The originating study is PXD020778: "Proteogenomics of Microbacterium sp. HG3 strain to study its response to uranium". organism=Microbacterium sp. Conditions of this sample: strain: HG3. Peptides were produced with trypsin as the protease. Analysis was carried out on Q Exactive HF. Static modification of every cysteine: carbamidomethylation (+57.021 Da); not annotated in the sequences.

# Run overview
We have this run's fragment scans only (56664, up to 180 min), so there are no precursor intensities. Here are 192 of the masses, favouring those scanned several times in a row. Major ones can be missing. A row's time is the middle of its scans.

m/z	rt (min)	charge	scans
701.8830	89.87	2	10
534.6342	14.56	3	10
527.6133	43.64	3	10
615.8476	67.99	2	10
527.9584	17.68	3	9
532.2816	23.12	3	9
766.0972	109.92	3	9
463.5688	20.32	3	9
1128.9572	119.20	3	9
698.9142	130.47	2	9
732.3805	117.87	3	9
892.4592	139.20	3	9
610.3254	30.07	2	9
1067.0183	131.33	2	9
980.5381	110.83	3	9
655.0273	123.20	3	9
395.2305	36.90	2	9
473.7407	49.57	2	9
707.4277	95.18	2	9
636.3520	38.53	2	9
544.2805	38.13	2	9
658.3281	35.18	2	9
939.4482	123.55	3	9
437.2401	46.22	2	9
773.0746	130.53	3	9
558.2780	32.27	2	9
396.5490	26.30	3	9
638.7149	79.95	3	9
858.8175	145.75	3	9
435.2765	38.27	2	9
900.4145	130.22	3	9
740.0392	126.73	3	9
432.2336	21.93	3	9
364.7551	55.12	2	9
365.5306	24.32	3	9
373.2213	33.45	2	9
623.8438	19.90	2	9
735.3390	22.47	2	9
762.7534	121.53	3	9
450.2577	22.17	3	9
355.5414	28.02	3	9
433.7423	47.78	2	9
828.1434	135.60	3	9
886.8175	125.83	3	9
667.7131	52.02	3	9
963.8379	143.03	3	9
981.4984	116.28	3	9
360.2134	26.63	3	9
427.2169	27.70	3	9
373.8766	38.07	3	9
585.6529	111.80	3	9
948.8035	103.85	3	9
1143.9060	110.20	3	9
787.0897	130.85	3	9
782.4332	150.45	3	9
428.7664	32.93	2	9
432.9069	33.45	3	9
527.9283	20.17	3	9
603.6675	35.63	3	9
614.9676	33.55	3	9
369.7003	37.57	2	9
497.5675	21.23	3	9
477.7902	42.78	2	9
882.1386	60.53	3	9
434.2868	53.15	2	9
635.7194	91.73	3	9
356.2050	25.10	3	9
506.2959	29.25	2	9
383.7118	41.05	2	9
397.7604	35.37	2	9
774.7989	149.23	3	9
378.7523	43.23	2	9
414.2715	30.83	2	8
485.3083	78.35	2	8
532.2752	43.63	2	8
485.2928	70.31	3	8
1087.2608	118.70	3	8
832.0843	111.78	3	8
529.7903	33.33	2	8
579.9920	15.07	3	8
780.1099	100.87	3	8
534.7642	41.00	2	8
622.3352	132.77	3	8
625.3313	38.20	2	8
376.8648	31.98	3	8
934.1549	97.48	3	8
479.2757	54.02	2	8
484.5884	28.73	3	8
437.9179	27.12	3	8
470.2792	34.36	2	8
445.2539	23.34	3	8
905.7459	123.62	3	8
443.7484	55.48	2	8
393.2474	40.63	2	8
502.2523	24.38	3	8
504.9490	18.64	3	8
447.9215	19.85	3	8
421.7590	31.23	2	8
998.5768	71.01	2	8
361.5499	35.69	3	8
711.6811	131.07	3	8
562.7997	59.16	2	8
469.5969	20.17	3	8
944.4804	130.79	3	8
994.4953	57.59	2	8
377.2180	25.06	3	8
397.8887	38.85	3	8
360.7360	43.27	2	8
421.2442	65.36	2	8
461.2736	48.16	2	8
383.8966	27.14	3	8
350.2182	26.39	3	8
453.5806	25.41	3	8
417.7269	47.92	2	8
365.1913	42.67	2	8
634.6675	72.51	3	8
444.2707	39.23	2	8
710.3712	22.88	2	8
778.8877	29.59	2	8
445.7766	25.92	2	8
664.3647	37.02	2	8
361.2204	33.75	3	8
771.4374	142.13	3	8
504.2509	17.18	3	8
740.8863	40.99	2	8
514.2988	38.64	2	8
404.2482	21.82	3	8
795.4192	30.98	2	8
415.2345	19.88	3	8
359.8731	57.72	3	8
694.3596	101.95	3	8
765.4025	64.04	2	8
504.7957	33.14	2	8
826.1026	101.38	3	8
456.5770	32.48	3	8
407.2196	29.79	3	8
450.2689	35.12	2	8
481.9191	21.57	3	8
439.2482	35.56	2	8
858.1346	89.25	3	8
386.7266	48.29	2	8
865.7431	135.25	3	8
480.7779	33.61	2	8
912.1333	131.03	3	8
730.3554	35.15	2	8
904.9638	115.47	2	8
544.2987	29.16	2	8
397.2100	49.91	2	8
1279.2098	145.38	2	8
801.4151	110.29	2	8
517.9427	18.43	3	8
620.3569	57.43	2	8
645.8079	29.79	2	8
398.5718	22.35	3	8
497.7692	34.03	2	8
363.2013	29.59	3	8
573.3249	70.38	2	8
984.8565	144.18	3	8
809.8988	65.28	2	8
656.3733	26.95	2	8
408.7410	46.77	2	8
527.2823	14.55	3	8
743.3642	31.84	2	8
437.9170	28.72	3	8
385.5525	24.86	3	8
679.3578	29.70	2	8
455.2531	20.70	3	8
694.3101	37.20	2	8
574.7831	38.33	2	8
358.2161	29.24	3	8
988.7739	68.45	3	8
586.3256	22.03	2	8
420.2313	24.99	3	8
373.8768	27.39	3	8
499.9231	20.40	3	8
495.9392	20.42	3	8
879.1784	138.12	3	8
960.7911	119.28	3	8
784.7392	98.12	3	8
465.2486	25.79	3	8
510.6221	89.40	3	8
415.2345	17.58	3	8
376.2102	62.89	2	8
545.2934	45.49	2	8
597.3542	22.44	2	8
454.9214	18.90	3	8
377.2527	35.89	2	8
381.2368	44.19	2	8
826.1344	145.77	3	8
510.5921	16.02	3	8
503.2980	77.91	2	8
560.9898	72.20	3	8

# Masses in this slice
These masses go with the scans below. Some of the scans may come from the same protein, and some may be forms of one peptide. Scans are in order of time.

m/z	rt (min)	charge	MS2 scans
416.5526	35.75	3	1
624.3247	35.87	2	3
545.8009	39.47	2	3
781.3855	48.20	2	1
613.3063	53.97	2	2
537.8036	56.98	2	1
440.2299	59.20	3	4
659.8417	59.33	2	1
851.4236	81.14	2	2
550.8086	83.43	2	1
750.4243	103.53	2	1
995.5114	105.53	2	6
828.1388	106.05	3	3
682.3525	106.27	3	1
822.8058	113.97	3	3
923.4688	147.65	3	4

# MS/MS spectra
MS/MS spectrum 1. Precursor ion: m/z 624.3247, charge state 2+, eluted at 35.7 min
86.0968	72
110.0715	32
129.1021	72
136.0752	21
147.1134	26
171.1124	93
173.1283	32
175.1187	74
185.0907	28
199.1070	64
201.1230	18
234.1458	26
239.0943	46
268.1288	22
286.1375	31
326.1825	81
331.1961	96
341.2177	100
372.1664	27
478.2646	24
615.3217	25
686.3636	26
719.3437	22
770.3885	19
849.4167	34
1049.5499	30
Proposed sequence: TPSLYAHFPSK
Certainty: 99%
Labelled peaks: 86.0968 = immonium L/I; 110.0715 = immonium H; 129.1021 = y1-H2O; 136.0752 = immonium Y; 147.1134 = y1; 171.1124 = a2; 173.1283 = int SL-CO; 185.0907 = int PS; 199.1070 = b2; 201.1230 = int SL; 234.1458 = y2; 268.1288 = b3-H2O; 286.1375 = b3; 331.1961 = y3; 372.1664 = int YAH; 478.2646 = y4; 615.3217 = y5; 686.3636 = y6; 770.3885 = b7; 849.4167 = y7; 1049.5499 = y9

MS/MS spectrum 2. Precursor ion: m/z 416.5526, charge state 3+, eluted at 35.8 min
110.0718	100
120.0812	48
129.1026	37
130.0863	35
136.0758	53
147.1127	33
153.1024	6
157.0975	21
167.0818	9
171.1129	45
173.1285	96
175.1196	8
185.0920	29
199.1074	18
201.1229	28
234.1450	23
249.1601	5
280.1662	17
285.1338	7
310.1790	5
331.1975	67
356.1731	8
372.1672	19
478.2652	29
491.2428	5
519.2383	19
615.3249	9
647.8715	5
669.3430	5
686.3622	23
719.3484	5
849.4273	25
The same neutral mass as scan 1, at another charge and at about the same time. Recurring here: scan 1's b2, y1, y2, y3, y4, y5, y6 and y7.
Proposed sequence: TPSLYAHFPSK
Certainty: 99%
Labelled peaks: 110.0718 = immonium H; 120.0812 = immonium F; 129.1026 = y1-H2O; 130.0863 = y1-NH3; 136.0758 = immonium Y; 147.1127 = y1; 157.0975 = y3-H2O++; 167.0818 = int PS-H2O; 171.1129 = a2; 173.1285 = int SL-CO; 185.0920 = int PS; 199.1074 = b2; 201.1229 = int SL; 234.1450 = y2; 285.1338 = int HF; 331.1975 = y3; 356.1731 = int AHF; 372.1672 = int YAH; 478.2652 = y4; 519.2383 = int YAHF; 615.3249 = y5; 686.3622 = y6; 849.4273 = y7

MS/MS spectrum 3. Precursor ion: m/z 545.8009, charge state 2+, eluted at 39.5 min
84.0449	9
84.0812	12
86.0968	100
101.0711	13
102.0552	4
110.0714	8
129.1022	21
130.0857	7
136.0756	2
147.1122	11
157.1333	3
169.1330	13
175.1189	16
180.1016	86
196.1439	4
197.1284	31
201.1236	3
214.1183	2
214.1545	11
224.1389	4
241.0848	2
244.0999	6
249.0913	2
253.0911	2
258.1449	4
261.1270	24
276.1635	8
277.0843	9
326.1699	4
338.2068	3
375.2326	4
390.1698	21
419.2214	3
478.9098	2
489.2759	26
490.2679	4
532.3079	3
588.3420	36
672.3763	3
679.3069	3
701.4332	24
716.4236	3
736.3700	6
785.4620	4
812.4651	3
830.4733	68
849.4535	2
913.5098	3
Proposed sequence: LM[+15.9949]ELVNVTR
Certainty: 99%
Labelled peaks: 84.0449 = immonium E-H2O; 86.0968 = immonium L/I; 102.0552 = immonium E; 175.1189 = y1; 197.1284 = b2-CH4SO; 201.1236 = int VT; 214.1183 = int VN; 249.0913 = int M[+15.9949]E-CO; 261.1270 = b2; 276.1635 = y2; 277.0843 = int M[+15.9949]E; 326.1699 = b3-CH4SO; 375.2326 = y3; 390.1698 = b3; 489.2759 = y4; 588.3420 = y5; 701.4332 = y6; 812.4651 = y7-H2O; 830.4733 = y7; 913.5098 = y8-CH4SO

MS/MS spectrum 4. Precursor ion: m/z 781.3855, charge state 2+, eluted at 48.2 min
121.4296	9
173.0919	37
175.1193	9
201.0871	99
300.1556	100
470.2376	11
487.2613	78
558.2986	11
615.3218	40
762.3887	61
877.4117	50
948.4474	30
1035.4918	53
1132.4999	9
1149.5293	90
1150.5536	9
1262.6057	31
Proposed sequence: AEVLNSADFGAPQSR
Certainty: 99%
Labelled peaks: 173.0919 = a2; 175.1193 = y1; 201.0871 = b2; 300.1556 = b3; 470.2376 = y4-NH3; 487.2613 = y4; 558.2986 = y5; 615.3218 = y6; 762.3887 = y7; 877.4117 = y8; 948.4474 = y9; 1035.4918 = y10; 1132.4999 = y11-NH3; 1149.5293 = y11; 1262.6057 = y12

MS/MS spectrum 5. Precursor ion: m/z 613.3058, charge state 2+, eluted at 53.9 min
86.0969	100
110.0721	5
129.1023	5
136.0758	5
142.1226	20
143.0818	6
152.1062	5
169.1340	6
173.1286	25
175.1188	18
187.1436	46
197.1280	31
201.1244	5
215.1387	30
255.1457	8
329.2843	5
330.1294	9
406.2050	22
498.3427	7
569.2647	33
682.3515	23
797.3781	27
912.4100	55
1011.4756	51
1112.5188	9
Proposed sequence: LTVDDLYGSSR
Certainty: 99%
Labelled peaks: 86.0969 = immonium L/I; 136.0758 = immonium Y; 173.1286 = int TV-CO; 175.1188 = y1; 187.1436 = a2; 197.1280 = b2-H2O; 201.1244 = int TV; 215.1387 = b2; 330.1294 = int VDD; 406.2050 = y4; 569.2647 = y5; 682.3515 = y6; 797.3781 = y7; 912.4100 = y8; 1011.4756 = y9; 1112.5188 = y10

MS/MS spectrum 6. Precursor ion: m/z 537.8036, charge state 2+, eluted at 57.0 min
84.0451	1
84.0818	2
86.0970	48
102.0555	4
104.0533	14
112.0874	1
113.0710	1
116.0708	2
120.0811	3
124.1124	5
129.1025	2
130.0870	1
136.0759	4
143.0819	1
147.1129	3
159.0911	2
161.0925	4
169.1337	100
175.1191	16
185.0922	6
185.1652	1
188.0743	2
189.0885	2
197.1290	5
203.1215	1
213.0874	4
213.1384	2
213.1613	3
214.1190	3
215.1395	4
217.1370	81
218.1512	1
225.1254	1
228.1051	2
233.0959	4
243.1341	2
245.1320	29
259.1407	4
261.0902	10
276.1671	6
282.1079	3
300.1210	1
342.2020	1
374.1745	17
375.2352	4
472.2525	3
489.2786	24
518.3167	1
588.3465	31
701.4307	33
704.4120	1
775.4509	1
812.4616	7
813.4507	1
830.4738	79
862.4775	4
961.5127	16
Against scan 3, this peptide measures about 15.99 Da lighter. The peaks in common include scan 3's y1, y2, y3, y4, y5, y6 and y7. Moved by the same mass: that scan's b2 to 245.1320, b3 to 374.1745.
Proposed sequence: LMELVNVTR
Certainty: 99%
Labelled peaks: 84.0451 = immonium E-H2O; 86.0970 = immonium L/I; 102.0555 = immonium E; 104.0533 = immonium M; 112.0874 = immonium R-NH3; 175.1191 = y1; 185.1652 = int LV-CO; 213.1613 = int LV; 214.1190 = int VN; 215.1395 = int EL-CO; 217.1370 = a2; 225.1254 = int EL-H2O; 233.0959 = int ME-CO; 243.1341 = int EL; 245.1320 = b2; 259.1407 = y2-NH3; 261.0902 = int ME; 276.1671 = y2; 342.2020 = int ELV; 374.1745 = b3; 375.2352 = y3; 472.2525 = y4-NH3; 489.2786 = y4; 588.3465 = y5; 701.4307 = y6; 812.4616 = y7-H2O; 813.4507 = y7-NH3; 830.4738 = y7; 961.5127 = y8

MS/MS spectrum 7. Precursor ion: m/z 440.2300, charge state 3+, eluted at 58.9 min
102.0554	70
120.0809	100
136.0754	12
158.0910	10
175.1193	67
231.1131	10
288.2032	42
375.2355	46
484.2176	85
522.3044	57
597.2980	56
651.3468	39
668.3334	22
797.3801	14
Proposed sequence: DRPDLAEFSLR
Certainty: 99%
Labelled peaks: 102.0554 = immonium E; 120.0809 = immonium F; 158.0910 = y1-NH3; 175.1193 = y1; 288.2032 = y2; 375.2355 = y3; 484.2176 = b4; 522.3044 = y4; 597.2980 = b5; 651.3468 = y5; 668.3334 = b6; 797.3801 = b7

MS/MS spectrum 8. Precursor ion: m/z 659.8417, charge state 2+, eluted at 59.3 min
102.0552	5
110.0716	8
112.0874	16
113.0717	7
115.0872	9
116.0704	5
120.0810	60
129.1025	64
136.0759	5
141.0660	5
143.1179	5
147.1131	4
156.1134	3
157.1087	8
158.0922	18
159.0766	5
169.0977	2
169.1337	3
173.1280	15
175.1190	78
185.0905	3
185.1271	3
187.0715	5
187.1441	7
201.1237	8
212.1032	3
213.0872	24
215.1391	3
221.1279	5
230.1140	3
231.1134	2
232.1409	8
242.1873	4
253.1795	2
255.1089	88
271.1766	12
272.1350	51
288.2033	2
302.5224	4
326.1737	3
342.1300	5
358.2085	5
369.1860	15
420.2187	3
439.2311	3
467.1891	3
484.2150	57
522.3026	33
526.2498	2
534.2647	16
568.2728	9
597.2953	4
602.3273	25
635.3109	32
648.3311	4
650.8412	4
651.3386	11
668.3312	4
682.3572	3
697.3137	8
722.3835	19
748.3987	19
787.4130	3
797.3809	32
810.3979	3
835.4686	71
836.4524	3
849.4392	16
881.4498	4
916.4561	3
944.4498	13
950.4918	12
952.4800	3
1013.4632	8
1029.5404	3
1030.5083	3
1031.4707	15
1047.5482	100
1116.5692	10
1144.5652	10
The same neutral mass as scan 7, in a different charge state and at about the same time. Shared peaks include that scan's b4, b5, b6, b7, y1, y2, y4 and y5.
Proposed sequence: DRPDLAEFSLR
Certainty: 99%
Labelled peaks: 102.0552 = immonium E; 112.0874 = immonium R-NH3; 120.0810 = immonium F; 157.1087 = y1-H2O; 158.0922 = y1-NH3; 173.1280 = int SL-CO; 175.1190 = y1; 185.0905 = int PD-CO; 185.1271 = int LA; 201.1237 = int SL; 213.0872 = int PD; 255.1089 = b2-NH3; 271.1766 = y2-NH3; 272.1350 = b2; 288.2033 = y2; 326.1737 = y5++; 358.2085 = y3-NH3; 369.1860 = b3; 467.1891 = b4-NH3; 484.2150 = b4; 522.3026 = y4; 526.2498 = int PDLAE; 597.2953 = b5; 602.3273 = y10++; 650.8412 = prec-H2O++; 651.3386 = y5; 668.3312 = b6; 722.3835 = y6; 797.3809 = b7; 835.4686 = y7; 916.4561 = a8; 944.4498 = b8; 950.4918 = y8; 1013.4632 = b9-H2O; 1029.5404 = y9-H2O; 1030.5083 = y9-NH3; 1031.4707 = b9; 1047.5482 = y9; 1116.5692 = a10; 1144.5652 = b10
Further peaks fit a co-eluting peptide: LKPDELAGGTFTLTNTGSR/3 at m/z 660.01, with 242.1873 = b2; 420.2187 = y4; 534.2647 = y5; 635.3109 = y6; 748.3987 = y7; 849.4392 = y8

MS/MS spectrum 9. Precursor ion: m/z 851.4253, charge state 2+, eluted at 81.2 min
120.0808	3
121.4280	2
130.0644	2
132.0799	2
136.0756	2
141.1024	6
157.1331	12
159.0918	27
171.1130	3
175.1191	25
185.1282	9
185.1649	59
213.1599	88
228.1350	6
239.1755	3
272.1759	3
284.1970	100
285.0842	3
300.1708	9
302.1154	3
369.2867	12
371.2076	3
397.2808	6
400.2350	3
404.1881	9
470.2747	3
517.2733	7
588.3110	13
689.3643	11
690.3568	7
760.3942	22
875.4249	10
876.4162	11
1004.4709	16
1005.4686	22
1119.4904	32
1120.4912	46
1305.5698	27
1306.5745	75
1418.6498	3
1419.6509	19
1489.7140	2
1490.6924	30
Proposed sequence: IVALWDEDATALNDR
Certainty: 99%
Labelled peaks: 157.1331 = int AL-CO; 159.0918 = immonium W; 171.1130 = int VA; 175.1191 = y1; 185.1282 = int AL; 185.1649 = a2; 213.1599 = b2; 228.1350 = int LN; 272.1759 = int LW-CO; 284.1970 = b3; 300.1708 = int LW; 302.1154 = int WD; 369.2867 = a4; 371.2076 = int ALW; 397.2808 = b4; 404.1881 = y3; 470.2747 = int VALW; 517.2733 = y4; 588.3110 = y5; 689.3643 = y6; 760.3942 = y7; 875.4249 = y8; 1004.4709 = y9; 1119.4904 = y10; 1305.5698 = y11; 1418.6498 = y12

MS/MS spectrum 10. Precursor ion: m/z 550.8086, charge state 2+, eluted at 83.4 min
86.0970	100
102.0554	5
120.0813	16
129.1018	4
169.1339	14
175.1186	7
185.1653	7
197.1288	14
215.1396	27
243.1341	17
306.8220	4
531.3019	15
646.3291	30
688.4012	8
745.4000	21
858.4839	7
Proposed sequence: ELLVDAVWR
Certainty: 99%
Labelled peaks: 86.0970 = immonium L/I; 102.0554 = a1; 175.1186 = y1; 215.1396 = a2; 243.1341 = b2; 531.3019 = y4; 646.3291 = y5; 745.4000 = y6; 858.4839 = y7

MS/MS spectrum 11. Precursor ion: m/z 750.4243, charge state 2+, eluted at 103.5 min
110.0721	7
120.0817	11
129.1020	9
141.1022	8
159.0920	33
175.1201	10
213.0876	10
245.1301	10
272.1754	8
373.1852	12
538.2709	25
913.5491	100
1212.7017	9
Proposed sequence: MGVWLPAATLTALR
Certainty: 60%
Alternative assignments: other (confidence 40%)
Labelled peaks: 159.0920 = immonium W; 175.1201 = y1; 913.5491 = y9; 1212.7017 = y11

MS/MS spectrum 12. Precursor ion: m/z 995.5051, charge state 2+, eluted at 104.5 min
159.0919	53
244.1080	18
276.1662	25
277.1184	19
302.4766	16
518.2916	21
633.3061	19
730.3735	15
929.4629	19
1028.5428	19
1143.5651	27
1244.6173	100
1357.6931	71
Proposed sequence: FEWGLITDVQAPDLETR
Certainty: 99%
Labelled peaks: 159.0919 = immonium W; 244.1080 = int WG; 276.1662 = y2; 277.1184 = b2; 518.2916 = y4; 633.3061 = b5; 730.3735 = y6; 929.4629 = y8; 1028.5428 = y9; 1143.5651 = y10; 1244.6173 = y11; 1357.6931 = b12

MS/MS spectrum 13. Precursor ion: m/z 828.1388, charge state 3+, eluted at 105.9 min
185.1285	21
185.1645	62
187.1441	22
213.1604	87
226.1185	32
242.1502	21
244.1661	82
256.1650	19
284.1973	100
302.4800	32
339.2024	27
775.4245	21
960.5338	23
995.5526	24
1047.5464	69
Proposed sequence: LVALAGTGSPQILTLSANSLAM[+15.9949]LPK
Certainty: 90%
Labelled peaks: 185.1285 = int AL; 185.1645 = a2; 213.1604 = b2; 226.1185 = int PQ; 242.1502 = int QI; 244.1661 = y2; 256.1650 = int ALA; 284.1973 = b3; 339.2024 = int PQI; 995.5526 = b11; 1047.5464 = y10

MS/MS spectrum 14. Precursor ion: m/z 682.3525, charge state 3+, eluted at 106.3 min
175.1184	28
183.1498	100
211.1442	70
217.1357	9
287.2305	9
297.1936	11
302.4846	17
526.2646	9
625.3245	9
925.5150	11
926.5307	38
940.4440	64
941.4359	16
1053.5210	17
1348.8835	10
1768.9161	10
Proposed sequence: LPIMEALSHIGEEVTSYR
Certainty: 90%
Labelled peaks: 175.1184 = y1; 183.1498 = a2; 211.1442 = b2; 526.2646 = y4; 625.3245 = y5; 940.4440 = y8; 1053.5210 = y9

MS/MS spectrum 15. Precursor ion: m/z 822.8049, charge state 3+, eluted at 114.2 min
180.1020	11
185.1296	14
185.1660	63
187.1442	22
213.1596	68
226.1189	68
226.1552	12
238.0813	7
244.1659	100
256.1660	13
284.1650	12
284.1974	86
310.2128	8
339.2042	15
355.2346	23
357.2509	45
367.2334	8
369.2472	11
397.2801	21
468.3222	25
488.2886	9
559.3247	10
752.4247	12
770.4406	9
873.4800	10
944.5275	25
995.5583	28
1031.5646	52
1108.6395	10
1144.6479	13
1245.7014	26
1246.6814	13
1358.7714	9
Against scan 13, the neutral mass is about 16.00 Da lighter. Recurring here: scan 13's b2, b3, b11 and y2. Moved by the same mass: scan 13's y10 to 1031.5646.
Proposed sequence: LVALAGTGSPQILTLSANSLAMLPK
Certainty: 99%
Labelled peaks: 185.1296 = int AL; 185.1660 = a2; 213.1596 = b2; 226.1189 = int PQ; 226.1552 = y2-H2O; 244.1659 = y2; 256.1660 = int ALA; 284.1974 = b3; 339.2042 = int PQI; 355.2346 = int QIL; 357.2509 = y3; 397.2801 = b4; 468.3222 = b5; 488.2886 = y4; 559.3247 = y5; 752.4247 = b9-H2O; 770.4406 = b9; 873.4800 = y8; 944.5275 = y9; 995.5583 = b11; 1031.5646 = y10; 1108.6395 = b12; 1144.6479 = y11; 1245.7014 = y12; 1358.7714 = y13

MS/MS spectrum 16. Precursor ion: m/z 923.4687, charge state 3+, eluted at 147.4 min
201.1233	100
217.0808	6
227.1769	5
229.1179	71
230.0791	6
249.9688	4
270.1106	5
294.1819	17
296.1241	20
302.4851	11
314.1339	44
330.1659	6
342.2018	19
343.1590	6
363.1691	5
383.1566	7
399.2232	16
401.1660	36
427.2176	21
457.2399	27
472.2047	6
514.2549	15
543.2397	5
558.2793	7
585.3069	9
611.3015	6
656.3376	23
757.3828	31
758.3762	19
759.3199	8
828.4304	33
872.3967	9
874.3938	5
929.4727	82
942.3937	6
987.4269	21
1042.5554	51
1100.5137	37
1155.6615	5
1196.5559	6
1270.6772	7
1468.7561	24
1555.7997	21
Proposed sequence: DIIDTAEDNIISPTDIITATAQYFK
Certainty: 99%
Labelled peaks: 201.1233 = a2; 217.0808 = int DT; 227.1769 = int II; 229.1179 = b2; 230.0791 = int DN; 294.1819 = y2; 296.1241 = int PTD-H2O; 314.1339 = int PTD; 330.1659 = int IDT; 342.2018 = b3; 343.1590 = int DNI; 363.1691 = int AQY; 399.2232 = int ISPT; 401.1660 = int SPTD; 427.2176 = int PTDI; 457.2399 = y3; 472.2047 = int EDNI; 558.2793 = b5; 585.3069 = y4; 611.3015 = b6-H2O; 656.3376 = y5; 757.3828 = y6; 828.4304 = y7; 929.4727 = y8; 987.4269 = b9; 1042.5554 = y9; 1100.5137 = b10; 1155.6615 = y10; 1196.5559 = b11-NH3; 1270.6772 = y11; 1468.7561 = y13; 1555.7997 = y14

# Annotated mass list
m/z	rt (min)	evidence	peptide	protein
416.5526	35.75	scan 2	TPSLYAHFPSK	TetR/AcrR family transcriptional regulator (A0AAJ5VBY1)
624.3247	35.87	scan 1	TPSLYAHFPSK	TetR/AcrR family transcriptional regulator (A0AAJ5VBY1)
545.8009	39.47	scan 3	LM[+15.9949]ELVNVTR	-
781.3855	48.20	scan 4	AEVLNSADFGAPQSR	-
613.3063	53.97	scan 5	LTVDDLYGSSR	dnaA
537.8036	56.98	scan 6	LMELVNVTR	-
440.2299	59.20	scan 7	DRPDLAEFSLR	TetR/AcrR family transcriptional regulator (A0AAJ5VBY1)
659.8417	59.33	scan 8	DRPDLAEFSLR	TetR/AcrR family transcriptional regulator (A0AAJ5VBY1)
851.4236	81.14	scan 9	IVALWDEDATALNDR	-
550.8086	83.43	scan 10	ELLVDAVWR	-
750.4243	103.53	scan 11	MGVWLPAATLTALR (uncertain)	-
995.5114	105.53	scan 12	FEWGLITDVQAPDLETR	dnaA
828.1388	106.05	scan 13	LVALAGTGSPQILTLSANSLAM[+15.9949]LPK	-
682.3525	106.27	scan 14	LPIMEALSHIGEEVTSYR	dnaA
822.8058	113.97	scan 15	LVALAGTGSPQILTLSANSLAMLPK	-
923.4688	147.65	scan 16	DIIDTAEDNIISPTDIITATAQYFK	dnaA

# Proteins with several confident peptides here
- Scans 1, 2, 7 and 8: 2 peptides of TetR/AcrR family transcriptional regulator (PWF71_01855, A0AAJ5VBY1, Microbacterium maritypicum). These scans cover residues 36-46 and 94-104 of its 193 residues.
- Scans 5, 12, 14 and 16: 4 peptides of Chromosomal replication initiator protein DnaA (dnaA, A0ACD4B6B5, Microbacterium maritypicum). These scans cover residues 65-82, 280-296 and 359-394 of its 463 residues.